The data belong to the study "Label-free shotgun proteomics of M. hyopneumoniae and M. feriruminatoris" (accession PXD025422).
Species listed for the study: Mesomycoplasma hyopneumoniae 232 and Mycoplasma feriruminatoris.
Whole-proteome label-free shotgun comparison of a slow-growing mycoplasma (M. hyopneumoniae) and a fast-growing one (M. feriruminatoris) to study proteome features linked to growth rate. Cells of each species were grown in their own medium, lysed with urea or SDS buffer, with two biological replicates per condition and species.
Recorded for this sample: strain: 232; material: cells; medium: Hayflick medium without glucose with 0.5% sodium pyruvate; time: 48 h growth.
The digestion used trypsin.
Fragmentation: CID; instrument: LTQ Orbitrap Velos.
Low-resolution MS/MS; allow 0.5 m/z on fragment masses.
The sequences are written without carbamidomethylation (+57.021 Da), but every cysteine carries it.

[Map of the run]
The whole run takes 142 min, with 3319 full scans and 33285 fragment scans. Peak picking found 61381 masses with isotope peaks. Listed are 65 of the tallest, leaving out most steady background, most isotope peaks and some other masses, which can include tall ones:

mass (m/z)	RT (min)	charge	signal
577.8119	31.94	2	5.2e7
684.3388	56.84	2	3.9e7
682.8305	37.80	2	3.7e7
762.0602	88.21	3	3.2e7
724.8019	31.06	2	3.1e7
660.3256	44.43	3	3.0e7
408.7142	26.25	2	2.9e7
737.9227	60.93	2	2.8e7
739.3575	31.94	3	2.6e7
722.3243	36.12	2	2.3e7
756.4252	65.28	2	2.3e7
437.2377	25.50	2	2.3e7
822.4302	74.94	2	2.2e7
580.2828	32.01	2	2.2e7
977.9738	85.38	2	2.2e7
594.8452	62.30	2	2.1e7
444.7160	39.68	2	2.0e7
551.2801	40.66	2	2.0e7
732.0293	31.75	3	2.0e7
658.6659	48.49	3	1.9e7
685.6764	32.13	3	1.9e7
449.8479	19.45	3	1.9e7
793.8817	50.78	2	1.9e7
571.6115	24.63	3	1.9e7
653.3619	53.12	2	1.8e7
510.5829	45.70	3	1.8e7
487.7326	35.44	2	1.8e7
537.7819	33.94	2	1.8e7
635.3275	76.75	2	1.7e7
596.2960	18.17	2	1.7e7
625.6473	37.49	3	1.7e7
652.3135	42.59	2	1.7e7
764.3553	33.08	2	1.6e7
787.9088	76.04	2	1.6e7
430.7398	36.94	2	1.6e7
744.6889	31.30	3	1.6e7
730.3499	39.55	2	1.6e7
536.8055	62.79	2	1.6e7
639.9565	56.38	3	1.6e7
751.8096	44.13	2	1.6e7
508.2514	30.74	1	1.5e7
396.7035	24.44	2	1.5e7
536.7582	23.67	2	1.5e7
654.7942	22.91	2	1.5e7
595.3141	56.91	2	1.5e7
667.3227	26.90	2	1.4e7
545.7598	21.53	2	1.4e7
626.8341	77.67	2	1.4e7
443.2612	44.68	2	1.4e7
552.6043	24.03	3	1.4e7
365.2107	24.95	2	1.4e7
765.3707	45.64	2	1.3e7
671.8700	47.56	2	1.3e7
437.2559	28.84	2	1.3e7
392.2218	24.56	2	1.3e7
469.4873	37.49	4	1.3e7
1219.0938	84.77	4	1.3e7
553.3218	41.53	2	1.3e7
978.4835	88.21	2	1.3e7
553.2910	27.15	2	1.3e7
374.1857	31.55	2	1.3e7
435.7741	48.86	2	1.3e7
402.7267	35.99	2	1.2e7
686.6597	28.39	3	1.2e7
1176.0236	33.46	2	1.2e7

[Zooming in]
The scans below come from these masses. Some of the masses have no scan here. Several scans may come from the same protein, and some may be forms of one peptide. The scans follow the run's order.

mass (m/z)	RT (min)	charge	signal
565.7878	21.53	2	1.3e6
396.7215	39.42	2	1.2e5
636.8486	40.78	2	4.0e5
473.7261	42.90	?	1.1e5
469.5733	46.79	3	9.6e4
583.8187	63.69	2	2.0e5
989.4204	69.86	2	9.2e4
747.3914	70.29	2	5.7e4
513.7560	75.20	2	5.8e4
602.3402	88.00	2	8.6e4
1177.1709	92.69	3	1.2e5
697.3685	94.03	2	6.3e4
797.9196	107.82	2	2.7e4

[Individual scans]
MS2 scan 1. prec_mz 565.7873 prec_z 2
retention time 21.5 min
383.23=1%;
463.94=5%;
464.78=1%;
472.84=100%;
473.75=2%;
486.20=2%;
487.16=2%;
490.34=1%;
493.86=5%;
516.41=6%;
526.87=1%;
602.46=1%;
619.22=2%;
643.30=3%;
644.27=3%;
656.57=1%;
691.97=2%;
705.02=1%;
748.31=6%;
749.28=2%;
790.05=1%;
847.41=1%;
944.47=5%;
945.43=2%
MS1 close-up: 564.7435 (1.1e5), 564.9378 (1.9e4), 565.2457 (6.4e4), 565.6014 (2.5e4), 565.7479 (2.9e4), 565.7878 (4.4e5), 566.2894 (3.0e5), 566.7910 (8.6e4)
Top hit: VSPVEENTQK
Confidence: confident
What each peak is: 463.94 y8-H2O^2, 472.84 y8^2, 516.41 y9^2, 748.31 y6, 749.28 y6+i, 944.47 y8, 945.43 y8+i

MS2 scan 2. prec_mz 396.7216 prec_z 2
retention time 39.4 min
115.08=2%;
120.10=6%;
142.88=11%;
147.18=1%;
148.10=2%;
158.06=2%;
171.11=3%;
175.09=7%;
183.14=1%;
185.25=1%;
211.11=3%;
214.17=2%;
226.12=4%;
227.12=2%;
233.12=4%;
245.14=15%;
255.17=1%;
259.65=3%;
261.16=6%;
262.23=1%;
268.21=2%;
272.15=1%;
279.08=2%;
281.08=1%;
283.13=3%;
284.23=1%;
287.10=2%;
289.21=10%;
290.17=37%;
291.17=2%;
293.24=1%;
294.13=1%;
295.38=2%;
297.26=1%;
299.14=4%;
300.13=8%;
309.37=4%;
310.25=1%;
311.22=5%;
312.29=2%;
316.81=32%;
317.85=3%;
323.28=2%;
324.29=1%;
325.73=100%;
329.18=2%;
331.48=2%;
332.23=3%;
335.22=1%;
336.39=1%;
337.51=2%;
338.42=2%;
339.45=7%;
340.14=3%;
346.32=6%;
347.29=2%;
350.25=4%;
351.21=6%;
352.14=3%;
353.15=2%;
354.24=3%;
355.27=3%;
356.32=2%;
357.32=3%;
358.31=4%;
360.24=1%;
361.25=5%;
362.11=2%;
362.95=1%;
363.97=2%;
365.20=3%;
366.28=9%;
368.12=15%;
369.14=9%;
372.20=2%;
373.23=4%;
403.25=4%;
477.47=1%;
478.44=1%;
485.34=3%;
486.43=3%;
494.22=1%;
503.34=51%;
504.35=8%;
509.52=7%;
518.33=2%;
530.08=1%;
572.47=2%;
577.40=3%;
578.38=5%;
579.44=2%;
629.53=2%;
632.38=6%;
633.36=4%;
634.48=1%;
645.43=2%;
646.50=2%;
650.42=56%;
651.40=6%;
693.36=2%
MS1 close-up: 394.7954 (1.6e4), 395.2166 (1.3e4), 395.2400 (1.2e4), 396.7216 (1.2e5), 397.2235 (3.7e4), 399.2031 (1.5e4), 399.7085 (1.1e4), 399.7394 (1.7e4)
Top hit: AAFLTNR
Confidence: confident
What each peak is: 120.10 imm. F, 175.09 y1, 289.21 y2, 290.17 b3, 316.81 y5-H2O^2, 325.73 y5^2, 372.20 y3-H2O, 373.23 y3-NH3, 403.25 b4, 485.34 y4-H2O, 503.34 y4, 504.35 b5, 632.38 y5-H2O, 650.42 y5, 651.40 y5+i

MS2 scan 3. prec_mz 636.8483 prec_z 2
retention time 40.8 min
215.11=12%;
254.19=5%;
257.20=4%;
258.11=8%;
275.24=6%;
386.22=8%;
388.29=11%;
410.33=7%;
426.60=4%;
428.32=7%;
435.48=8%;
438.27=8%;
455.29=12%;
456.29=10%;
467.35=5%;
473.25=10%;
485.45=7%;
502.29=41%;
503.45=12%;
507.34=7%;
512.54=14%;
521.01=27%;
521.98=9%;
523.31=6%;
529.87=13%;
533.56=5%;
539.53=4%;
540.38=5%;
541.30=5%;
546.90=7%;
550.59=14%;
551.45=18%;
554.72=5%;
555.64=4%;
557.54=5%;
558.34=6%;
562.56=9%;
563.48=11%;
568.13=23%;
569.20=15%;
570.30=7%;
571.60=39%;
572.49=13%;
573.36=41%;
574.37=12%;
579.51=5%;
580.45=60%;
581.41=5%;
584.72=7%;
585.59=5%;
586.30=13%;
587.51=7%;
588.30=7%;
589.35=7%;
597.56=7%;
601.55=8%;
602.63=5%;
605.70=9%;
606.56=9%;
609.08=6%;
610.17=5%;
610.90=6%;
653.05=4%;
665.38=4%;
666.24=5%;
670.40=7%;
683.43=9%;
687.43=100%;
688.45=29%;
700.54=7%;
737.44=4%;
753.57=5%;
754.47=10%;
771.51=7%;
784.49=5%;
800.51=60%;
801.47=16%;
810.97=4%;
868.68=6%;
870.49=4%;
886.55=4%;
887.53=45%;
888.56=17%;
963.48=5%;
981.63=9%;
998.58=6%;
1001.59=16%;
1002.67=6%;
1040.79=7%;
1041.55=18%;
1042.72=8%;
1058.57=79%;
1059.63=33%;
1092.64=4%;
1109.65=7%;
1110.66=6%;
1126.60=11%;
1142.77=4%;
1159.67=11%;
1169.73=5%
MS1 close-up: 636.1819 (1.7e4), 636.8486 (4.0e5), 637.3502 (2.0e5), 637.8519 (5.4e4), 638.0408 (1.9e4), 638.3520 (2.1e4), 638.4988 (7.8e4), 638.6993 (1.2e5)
Top hit: ITGNSLNANLQK
Confidence: confident
What each peak is: 215.11 b2, 254.19 b3-H2O, 257.20 y2-H2O, 275.24 y2, 386.22 b4, 388.29 y3, 455.29 b5-H2O, 473.25 b5, 502.29 y4, 503.45 y4+i, 529.87 y10^2, 558.34 a6, 573.36 y5, 574.37 y5+i, 580.45 y11^2, 586.30 b6, 670.40 y6-NH3, 683.43 b7-NH3, 687.43 y6, 688.45 y6+i, 700.54 b7, 754.47 b8-NH3, 771.51 b8, 800.51 y7, 801.47 y7+i, 870.49 y8-NH3, 887.53 y8, 888.56 y8+i, 998.58 b10, 1001.59 y9, 1002.67 y9+i, 1041.55 y10-NH3, 1042.72 y10-NH3+i, 1058.57 y10, 1059.63 y10+i, 1109.65 b11-NH3, 1110.66 b11-NH3+i, 1126.60 b11, 1159.67 y11

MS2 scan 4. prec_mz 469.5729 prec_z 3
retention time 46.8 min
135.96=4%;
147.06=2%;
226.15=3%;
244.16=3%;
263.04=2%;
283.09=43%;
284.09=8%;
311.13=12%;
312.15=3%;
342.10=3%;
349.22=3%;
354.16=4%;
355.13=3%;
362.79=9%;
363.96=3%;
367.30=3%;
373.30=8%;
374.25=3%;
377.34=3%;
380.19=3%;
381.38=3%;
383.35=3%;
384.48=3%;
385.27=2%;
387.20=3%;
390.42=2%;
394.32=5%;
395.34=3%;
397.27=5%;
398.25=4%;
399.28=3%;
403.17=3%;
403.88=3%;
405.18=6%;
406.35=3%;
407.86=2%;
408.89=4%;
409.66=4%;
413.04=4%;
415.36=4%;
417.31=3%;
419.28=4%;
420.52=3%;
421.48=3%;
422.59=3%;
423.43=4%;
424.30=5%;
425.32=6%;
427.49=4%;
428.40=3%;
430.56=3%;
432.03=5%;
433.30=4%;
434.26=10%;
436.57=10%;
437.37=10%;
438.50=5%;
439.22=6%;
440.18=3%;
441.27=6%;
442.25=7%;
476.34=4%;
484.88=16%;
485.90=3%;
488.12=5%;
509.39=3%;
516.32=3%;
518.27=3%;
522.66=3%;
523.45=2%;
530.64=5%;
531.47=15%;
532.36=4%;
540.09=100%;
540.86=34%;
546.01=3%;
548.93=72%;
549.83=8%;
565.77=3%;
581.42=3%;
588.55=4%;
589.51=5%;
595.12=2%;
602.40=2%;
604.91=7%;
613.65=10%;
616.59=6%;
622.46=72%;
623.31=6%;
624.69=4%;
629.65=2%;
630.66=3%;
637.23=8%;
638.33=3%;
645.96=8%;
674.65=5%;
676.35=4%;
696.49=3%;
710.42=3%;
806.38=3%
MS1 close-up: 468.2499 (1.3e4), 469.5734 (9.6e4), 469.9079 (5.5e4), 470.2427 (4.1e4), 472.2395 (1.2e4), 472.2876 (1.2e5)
Top hit: YFQTNHQDLIK
Confidence: confident
What each peak is: 283.09 a2, 311.13 b2, 373.30 y3, 374.25 y3+i, 434.26 y7^2, 439.22 b3, 484.88 y8^2, 540.09 b4, 548.93 y9^2, 613.65 y10-H2O^2 or y10-NH3^2, 622.46 y10^2, 637.23 b5-NH3, 638.33 b5-NH3+i

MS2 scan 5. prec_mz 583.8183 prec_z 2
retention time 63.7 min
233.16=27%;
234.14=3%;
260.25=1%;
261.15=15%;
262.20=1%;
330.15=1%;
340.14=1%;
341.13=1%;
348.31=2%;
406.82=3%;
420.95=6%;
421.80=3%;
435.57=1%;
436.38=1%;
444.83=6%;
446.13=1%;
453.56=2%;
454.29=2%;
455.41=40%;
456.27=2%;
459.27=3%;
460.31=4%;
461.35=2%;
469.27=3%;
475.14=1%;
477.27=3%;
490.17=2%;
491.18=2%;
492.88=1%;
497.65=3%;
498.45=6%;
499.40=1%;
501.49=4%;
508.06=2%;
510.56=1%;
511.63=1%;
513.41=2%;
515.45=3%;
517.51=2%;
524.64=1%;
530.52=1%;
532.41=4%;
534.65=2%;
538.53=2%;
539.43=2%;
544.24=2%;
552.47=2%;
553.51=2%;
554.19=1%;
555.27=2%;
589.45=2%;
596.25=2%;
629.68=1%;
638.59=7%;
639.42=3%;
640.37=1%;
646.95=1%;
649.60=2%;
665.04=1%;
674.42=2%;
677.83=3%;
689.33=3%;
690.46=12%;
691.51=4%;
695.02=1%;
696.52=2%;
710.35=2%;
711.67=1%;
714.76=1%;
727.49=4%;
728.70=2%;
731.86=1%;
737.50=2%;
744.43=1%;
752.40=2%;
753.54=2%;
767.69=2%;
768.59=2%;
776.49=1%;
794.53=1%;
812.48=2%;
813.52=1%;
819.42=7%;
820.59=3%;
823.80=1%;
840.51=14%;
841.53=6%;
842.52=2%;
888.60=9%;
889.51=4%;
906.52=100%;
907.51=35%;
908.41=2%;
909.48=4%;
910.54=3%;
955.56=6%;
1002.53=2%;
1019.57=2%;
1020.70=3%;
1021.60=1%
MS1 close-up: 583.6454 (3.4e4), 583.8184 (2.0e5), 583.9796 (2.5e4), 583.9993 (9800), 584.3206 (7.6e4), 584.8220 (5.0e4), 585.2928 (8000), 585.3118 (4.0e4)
Top hit: FISETESLIK
Confidence: confident
What each peak is: 233.16 a2, 261.15 b2, 348.31 b3, 459.27 b4-H2O, 460.31 y4, 461.35 y4+i, 477.27 b4, 689.33 b6-H2O, 690.46 y6, 691.51 y6+i, 819.42 y7, 820.59 y7+i, 888.60 y8-H2O, 906.52 y8, 1019.57 y9, 1020.70 b9, 1021.60 b9+i

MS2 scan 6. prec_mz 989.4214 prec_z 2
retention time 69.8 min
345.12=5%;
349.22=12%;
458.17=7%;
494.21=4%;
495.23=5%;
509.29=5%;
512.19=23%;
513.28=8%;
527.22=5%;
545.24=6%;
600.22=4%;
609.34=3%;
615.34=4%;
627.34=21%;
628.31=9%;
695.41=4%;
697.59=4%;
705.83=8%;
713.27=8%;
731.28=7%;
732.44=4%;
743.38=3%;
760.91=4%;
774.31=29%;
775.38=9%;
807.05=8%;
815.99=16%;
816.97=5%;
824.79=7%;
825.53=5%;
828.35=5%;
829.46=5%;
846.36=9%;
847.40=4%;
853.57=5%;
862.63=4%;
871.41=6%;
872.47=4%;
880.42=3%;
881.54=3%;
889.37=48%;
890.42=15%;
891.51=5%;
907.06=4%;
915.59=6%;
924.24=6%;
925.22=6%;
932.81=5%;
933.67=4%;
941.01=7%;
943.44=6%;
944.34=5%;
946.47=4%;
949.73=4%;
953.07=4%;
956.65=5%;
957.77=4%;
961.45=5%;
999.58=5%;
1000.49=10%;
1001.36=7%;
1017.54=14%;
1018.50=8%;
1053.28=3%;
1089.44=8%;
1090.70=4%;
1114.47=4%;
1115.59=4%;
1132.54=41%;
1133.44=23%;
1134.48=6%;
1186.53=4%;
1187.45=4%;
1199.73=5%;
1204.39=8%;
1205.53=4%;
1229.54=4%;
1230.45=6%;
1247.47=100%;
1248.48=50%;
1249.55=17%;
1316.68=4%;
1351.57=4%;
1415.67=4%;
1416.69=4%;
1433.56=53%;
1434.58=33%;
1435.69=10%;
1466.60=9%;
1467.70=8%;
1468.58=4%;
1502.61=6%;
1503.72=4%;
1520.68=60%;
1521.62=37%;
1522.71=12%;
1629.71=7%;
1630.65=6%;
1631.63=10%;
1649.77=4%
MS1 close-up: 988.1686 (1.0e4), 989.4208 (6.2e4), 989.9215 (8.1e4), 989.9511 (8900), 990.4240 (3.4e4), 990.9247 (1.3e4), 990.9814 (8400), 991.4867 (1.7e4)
Top hit: ISEQSWDDQDFDYTTK
Confidence: confident
What each peak is: 349.22 y3, 458.17 b4, 494.21 y4-H2O, 495.23 y4-NH3, 509.29 y8^2, 512.19 y4, 513.28 y4+i, 527.22 b5-H2O, 545.24 b5, 609.34 y5-H2O, 627.34 y5, 628.31 y5+i, 713.27 b6-H2O, 731.28 b6, 732.44 b6+i, 760.91 y12^2, 774.31 y6, 775.38 y6+i, 815.99 y13-H2O^2, 828.35 b7-H2O, 846.36 b7, 847.40 b7+i, 871.41 y7-H2O, 889.37 y7, 890.42 y7+i, 943.44 b8-H2O, 961.45 b8, 1000.49 y8-NH3, 1001.36 y8-NH3+i, 1017.54 y8, 1018.50 y8+i, 1089.44 b9, 1114.47 y9-H2O, 1115.59 y9-H2O+i, 1132.54 y9, 1133.44 y9+i, 1186.53 b10-H2O, 1187.45 b10-NH3, 1204.39 b10, 1205.53 b10+i, 1229.54 y10-H2O, 1230.45 y10-NH3, 1247.47 y10, 1248.48 y10+i, 1351.57 b11, 1415.67 y11-H2O, 1433.56 y11, 1434.58 y11+i, 1466.60 b12, 1467.70 b12+i, 1502.61 y12-H2O, 1503.72 y12-H2O+i, 1520.68 y12, 1521.62 y12+i, 1629.71 b13, 1631.63 y13-NH3

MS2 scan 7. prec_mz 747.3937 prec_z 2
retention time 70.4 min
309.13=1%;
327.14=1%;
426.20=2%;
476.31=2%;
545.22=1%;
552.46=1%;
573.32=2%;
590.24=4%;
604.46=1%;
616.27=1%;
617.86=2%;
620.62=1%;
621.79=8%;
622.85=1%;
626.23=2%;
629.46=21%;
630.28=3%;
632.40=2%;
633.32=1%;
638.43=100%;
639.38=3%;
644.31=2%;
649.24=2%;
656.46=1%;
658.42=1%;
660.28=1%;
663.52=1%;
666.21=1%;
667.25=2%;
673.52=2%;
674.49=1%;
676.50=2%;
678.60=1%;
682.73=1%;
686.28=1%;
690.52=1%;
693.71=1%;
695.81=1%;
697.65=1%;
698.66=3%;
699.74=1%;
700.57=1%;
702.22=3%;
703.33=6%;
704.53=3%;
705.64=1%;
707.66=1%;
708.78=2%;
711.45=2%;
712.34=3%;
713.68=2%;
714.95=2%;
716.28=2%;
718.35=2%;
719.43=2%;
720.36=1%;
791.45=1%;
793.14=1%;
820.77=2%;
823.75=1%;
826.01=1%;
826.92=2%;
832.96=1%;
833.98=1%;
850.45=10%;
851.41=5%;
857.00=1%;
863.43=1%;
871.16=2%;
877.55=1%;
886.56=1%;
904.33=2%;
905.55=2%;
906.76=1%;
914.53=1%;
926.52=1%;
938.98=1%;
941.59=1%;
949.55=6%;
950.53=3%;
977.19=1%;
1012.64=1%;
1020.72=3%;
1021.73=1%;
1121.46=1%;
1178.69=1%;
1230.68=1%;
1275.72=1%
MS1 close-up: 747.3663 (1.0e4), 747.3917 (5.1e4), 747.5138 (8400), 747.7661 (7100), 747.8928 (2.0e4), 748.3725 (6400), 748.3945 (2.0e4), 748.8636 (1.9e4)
Top hit: FAPGTAVFLNANSGK
Confidence: confident
What each peak is: 426.20 y8^2, 573.32 y6-NH3, 590.24 y6, 629.46 y13-H2O^2, 638.43 y13^2, 644.31 b7, 703.33 y7, 704.53 y7+i, 850.45 y8, 851.41 y8+i, 904.33 b9, 949.55 y9, 950.53 y9+i

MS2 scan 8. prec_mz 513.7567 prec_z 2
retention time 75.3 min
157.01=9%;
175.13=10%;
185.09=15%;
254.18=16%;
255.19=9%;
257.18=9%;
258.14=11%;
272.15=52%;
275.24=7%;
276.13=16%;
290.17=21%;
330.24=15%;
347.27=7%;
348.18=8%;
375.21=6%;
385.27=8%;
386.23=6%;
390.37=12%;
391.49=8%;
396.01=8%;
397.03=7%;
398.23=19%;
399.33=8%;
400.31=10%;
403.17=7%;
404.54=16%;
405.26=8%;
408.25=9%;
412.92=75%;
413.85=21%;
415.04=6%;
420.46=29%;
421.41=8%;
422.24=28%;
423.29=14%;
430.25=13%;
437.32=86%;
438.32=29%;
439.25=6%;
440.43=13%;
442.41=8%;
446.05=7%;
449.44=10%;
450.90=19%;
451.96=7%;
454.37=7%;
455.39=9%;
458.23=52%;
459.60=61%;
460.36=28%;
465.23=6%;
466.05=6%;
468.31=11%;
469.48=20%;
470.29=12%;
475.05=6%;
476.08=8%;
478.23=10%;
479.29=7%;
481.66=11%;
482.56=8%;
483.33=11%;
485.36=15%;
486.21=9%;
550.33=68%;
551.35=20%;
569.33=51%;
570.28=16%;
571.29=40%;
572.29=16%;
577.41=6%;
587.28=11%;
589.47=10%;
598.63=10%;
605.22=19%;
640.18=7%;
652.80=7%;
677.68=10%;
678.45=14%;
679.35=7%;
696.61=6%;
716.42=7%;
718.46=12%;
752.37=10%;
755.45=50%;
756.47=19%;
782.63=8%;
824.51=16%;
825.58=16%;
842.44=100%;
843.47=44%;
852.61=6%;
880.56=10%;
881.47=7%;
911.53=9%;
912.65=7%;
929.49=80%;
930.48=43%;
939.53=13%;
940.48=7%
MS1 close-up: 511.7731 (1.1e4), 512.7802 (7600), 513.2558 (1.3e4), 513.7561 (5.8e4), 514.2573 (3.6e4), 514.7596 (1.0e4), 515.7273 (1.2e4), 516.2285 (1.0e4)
Top hit: PSSWFFQK
Confidence: confident
What each peak is: 185.09 b2, 254.18 b3-H2O, 257.18 y2-H2O, 258.14 y2-NH3, 272.15 b3, 275.24 y2, 405.26 y3-NH3, 422.24 y3, 458.23 b4, 465.23 y7^2, 569.33 y4, 570.28 y4+i, 587.28 b5-H2O, 605.22 b5, 752.37 b6, 755.45 y5, 756.47 y5+i, 842.44 y6, 843.47 y6+i, 929.49 y7, 930.48 y7+i

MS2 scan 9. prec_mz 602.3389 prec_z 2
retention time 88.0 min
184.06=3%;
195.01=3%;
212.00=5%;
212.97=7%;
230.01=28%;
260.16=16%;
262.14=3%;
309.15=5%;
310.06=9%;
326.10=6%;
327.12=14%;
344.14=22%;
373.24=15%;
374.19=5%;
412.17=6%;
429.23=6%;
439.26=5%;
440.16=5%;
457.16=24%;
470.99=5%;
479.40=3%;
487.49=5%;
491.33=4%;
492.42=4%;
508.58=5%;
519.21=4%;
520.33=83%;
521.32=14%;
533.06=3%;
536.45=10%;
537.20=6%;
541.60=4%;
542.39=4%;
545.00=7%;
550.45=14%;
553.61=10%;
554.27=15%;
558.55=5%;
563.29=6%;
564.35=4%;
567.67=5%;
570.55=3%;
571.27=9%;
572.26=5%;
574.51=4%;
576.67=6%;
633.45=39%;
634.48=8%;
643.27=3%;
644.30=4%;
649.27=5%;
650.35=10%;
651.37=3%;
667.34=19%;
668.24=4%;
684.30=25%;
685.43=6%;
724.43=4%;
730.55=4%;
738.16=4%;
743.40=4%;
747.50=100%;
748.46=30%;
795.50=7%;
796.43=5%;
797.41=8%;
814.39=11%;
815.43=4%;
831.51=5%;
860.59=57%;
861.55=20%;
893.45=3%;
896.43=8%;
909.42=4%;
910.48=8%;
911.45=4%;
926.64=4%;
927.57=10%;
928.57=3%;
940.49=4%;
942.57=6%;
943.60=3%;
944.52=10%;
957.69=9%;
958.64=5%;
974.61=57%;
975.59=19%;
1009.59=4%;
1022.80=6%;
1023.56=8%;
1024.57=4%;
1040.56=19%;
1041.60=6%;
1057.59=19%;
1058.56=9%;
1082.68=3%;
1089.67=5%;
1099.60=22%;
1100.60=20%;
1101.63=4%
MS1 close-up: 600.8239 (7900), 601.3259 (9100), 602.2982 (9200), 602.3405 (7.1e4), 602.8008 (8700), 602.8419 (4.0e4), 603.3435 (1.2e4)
Top hit: NDNLNIFLIK
Confidence: confident
What each peak is: 212.00 b2-H2O, 212.97 b2-NH3, 230.01 b2, 260.16 y2, 326.10 b3-H2O, 327.12 b3-NH3, 344.14 b3, 373.24 y3, 429.23 a4, 439.26 b4-H2O, 457.16 b4, 520.33 y4, 521.32 y4+i, 536.45 y9-H2O^2, 554.27 b5-NH3, 571.27 b5, 633.45 y5, 634.48 y5+i, 667.34 b6-NH3, 668.24 b6-NH3+i, 684.30 b6, 685.43 b6+i, 747.50 y6, 748.46 y6+i, 814.39 b7-NH3, 815.43 b7-NH3+i, 831.51 b7, 860.59 y7, 861.55 y7+i, 944.52 b8, 974.61 y8, 975.59 y8+i, 1040.56 b9-NH3, 1041.60 b9-NH3+i, 1057.59 b9, 1058.56 b9+i, 1089.67 y9

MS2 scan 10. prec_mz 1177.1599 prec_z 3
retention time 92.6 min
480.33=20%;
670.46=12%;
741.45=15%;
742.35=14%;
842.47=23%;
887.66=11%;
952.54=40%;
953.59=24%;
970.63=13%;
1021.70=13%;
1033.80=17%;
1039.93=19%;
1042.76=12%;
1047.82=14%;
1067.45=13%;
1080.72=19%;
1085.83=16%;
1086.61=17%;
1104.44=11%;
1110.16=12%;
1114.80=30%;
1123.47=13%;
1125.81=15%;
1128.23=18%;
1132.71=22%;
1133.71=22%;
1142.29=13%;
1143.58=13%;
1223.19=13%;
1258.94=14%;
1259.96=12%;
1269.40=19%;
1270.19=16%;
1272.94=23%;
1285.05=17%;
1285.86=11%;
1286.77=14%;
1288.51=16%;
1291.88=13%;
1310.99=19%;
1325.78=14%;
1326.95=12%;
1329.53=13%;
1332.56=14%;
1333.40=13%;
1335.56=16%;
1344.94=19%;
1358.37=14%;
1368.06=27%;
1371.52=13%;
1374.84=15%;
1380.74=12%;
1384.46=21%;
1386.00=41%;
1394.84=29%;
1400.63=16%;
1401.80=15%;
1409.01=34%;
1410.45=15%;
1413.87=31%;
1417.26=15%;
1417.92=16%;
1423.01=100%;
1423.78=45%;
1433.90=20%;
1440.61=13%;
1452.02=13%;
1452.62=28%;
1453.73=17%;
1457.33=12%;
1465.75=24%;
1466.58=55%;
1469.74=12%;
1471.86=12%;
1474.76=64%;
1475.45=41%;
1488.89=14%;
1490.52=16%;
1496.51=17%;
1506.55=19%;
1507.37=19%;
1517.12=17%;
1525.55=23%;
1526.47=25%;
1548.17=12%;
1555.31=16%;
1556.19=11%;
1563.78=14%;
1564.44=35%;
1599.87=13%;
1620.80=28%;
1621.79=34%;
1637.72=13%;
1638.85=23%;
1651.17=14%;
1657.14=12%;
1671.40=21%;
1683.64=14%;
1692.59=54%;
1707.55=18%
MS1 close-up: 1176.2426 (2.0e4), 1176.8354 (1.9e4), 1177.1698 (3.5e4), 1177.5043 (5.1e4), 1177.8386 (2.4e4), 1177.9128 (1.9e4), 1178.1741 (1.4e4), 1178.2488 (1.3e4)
Top hit: TQGTENQTTDNN(+0.98)FWSESTSDLSDQTNFDFAK
Confidence: possible
Alternatives: TQGTENQTTDN(+0.98)NFWSESTSDLSDQTNFDFAK - possible
The fragments leave the site open.
What each peak is for the first candidate: 480.33 y4, 741.45 y6, 842.47 y7, 952.54 y8-H2O, 953.59 y8-H2O+i, 970.63 y8, 1223.19 b22^2, 1285.05 y22^2, 1288.51 b12-NH3, 1335.56 y23^2 or b24-H2O^2, 1344.94 b24^2, 1386.00 y24^2, 1400.63 y12, 1401.80 y12+i, 1452.62 b13, 1453.73 b13+i, 1469.74 y13-H2O, 1620.80 b14-H2O, 1621.79 b14-NH3 or y28^2, 1638.85 b14, 1692.59 b30^2

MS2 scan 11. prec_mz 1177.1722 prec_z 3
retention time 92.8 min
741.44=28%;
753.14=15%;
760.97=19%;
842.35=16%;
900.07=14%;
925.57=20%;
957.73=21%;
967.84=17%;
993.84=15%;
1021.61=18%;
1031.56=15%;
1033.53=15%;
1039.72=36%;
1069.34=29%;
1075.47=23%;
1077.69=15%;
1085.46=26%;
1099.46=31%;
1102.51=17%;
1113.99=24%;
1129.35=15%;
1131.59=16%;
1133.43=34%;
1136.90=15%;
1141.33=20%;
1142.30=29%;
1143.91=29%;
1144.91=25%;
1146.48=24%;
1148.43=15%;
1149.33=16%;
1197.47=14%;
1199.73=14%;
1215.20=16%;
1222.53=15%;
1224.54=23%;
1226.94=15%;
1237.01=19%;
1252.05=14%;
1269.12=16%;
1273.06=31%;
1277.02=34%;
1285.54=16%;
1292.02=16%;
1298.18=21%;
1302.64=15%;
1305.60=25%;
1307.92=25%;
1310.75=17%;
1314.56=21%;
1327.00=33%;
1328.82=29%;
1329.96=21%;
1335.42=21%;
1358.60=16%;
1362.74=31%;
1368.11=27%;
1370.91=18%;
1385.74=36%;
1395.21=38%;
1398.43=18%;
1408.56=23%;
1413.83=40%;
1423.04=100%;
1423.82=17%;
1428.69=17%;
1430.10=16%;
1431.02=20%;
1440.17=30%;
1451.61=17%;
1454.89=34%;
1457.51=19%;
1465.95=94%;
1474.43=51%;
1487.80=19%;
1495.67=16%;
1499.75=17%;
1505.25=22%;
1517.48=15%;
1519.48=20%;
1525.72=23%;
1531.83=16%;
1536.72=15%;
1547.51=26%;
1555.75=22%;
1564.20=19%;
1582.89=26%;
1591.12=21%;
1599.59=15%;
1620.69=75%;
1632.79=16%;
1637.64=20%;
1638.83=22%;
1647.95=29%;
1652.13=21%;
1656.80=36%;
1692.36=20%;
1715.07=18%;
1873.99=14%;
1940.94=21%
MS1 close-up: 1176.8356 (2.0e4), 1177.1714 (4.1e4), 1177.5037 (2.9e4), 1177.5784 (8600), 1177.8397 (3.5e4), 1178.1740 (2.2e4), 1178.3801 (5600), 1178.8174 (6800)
Top hit: TQGTENQTTDNNFWSESTSDLSDQTNFDFAK as its M+1 isotope
Confidence: possible
Alternatives: TQGTEN(+0.98)QTTDNNFWSESTSDLSDQTNFDFAK - unlikely; TQ(+0.98)GTENQTTDNNFWSESTSDLSDQTNFDFAK - unlikely
What each peak is for the first candidate: 741.44 y6, 842.35 y7 or b8-H2O, 1021.61 b18^2, 1039.72 y18^2, 1085.46 y9, 1222.53 b22^2, 1226.94 y21^2, 1285.54 y11, 1335.42 y23^2 or b24-H2O^2, 1385.74 y24^2, 1451.61 b13 or b26^2, 1487.80 y13, 1582.89 b28^2, 1620.69 b14-NH3, 1637.64 b14, 1638.83 b14+i

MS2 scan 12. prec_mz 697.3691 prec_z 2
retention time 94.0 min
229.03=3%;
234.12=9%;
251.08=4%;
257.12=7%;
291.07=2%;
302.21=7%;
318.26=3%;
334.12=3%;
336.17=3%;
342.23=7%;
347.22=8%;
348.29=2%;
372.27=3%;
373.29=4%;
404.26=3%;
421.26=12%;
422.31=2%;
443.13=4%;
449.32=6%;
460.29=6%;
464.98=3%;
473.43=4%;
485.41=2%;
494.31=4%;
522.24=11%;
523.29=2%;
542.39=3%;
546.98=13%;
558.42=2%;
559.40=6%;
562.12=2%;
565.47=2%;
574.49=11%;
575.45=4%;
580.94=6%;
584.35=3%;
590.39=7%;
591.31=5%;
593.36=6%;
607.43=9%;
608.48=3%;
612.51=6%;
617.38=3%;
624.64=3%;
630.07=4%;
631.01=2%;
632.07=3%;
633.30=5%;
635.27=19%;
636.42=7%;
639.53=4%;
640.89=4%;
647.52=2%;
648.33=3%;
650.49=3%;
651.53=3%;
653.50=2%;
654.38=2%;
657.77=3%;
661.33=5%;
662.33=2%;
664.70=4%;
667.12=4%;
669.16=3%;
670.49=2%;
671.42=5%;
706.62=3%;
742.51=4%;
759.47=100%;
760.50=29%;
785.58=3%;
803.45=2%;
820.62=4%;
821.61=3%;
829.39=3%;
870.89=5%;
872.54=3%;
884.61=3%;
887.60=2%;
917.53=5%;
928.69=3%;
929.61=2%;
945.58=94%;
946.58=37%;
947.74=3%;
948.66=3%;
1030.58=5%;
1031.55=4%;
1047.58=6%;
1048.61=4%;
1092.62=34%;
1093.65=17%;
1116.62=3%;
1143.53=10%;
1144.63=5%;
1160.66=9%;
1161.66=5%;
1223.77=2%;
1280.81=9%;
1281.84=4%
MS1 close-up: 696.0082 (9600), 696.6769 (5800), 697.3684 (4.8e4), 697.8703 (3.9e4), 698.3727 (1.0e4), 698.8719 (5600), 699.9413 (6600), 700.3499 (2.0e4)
Top hit: IGMFWANNLISK
Confidence: confident
What each peak is: 234.12 y2, 302.21 b3, 347.22 y3, 421.26 a4, 449.32 b4, 460.29 y4, 546.98 y9^2, 574.49 y5, 575.45 y5+i, 607.43 a5, 617.38 b5-H2O, 635.27 b5, 636.42 b5+i, 670.49 y6-H2O, 671.42 y6-NH3, 742.51 y7-NH3, 759.47 y7, 760.50 y7+i, 803.45 b7-NH3, 917.53 b8-NH3, 945.58 y8, 946.58 y8+i, 1030.58 b9-NH3, 1047.58 b9, 1048.61 b9+i, 1092.62 y9, 1093.65 y9+i, 1143.53 b10-NH3, 1144.63 b10-NH3+i, 1160.66 b10, 1161.66 b10+i, 1223.77 y10, 1280.81 y11, 1281.84 y11+i

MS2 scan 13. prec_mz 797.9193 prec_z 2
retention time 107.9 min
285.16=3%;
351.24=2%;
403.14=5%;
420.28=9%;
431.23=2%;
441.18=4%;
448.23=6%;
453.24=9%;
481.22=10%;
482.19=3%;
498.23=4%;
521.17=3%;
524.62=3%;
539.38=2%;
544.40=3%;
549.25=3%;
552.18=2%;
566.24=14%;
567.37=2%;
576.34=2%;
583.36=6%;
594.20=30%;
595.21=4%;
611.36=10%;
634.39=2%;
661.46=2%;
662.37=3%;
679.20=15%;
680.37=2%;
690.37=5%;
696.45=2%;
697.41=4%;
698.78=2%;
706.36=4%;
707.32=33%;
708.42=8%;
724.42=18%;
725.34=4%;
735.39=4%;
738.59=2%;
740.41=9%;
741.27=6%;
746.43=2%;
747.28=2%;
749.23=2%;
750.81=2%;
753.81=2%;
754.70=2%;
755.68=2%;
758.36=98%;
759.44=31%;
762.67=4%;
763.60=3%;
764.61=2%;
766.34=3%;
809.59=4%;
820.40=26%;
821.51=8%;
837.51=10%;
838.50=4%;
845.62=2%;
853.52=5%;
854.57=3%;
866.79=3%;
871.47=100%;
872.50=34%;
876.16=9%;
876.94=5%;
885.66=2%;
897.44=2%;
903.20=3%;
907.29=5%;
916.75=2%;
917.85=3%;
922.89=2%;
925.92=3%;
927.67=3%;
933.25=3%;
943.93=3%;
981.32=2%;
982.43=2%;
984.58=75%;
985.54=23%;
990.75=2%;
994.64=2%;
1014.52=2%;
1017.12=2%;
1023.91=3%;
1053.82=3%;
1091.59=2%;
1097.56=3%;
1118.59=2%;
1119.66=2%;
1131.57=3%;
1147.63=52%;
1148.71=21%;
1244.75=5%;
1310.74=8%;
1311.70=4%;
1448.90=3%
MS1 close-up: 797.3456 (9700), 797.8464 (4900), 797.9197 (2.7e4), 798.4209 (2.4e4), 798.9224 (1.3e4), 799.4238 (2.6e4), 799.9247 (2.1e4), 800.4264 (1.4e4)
Top hit: LGNYYILPYFGFK
Confidence: confident
What each peak is: 285.16 b3, 351.24 y3, 420.28 a4, 431.23 b4-NH3, 448.23 b4, 481.22 y4-NH3, 482.19 y4-NH3+i, 498.23 y4, 583.36 a5, 594.20 b5-NH3, 595.21 b5-NH3+i, 611.36 b5, 661.46 y5, 706.36 b6-H2O, 707.32 b6-NH3, 708.42 b6-NH3+i, 724.42 b6, 725.34 b6+i, 740.41 y6-H2O, 758.36 y6, 759.44 y6+i, 820.40 b7-NH3, 821.51 b7-NH3+i, 837.51 b7, 838.50 b7+i, 853.52 y7-H2O, 871.47 y7, 872.50 y7+i, 984.58 y8, 985.54 y8+i, 1097.56 b9, 1147.63 y9, 1148.71 y9+i, 1244.75 b10, 1310.74 y10, 1311.70 y10+i, 1448.90 b12

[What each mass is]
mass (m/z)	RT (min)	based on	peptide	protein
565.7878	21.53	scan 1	VSPVEENTQK	mhp366
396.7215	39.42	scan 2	AAFLTNR	mhp366
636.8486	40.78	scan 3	ITGNSLNANLQK	mhp366
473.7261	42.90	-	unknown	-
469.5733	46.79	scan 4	YFQTNHQDLIK	mhp366
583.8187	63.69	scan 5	FISETESLIK	mhp366
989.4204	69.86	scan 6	ISEQSWDDQDFDYTTK	mhp366
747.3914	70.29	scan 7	FAPGTAVFLNANSGK	mhp366
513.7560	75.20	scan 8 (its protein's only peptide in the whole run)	PSSWFFQK	mhp346 (rests on one peptide)
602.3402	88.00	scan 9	NDNLNIFLIK	mhp366
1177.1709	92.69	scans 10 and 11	TQGTENQTTDNNFWSESTSDLSDQTNFDFAK as its M+1 isotope (uncertain)	mhp366, if the peptide is right
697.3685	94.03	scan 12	IGMFWANNLISK	mhp366
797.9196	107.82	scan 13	LGNYYILPYFGFK	mhp366

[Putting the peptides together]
- Scans 1, 2, 3, 4, 5, 6, 7, 9, 10, 12 and 13: 11 peptides of Uncharacterized protein (mhp366, Q600T8, Mesomycoplasma hyopneumoniae). These scans cover residues 60-69, 90-120, 180-189, 214-226, 245-266, 286-297, 378-398 and 433-460 of its 555 residues. Scan 11 may belong here too.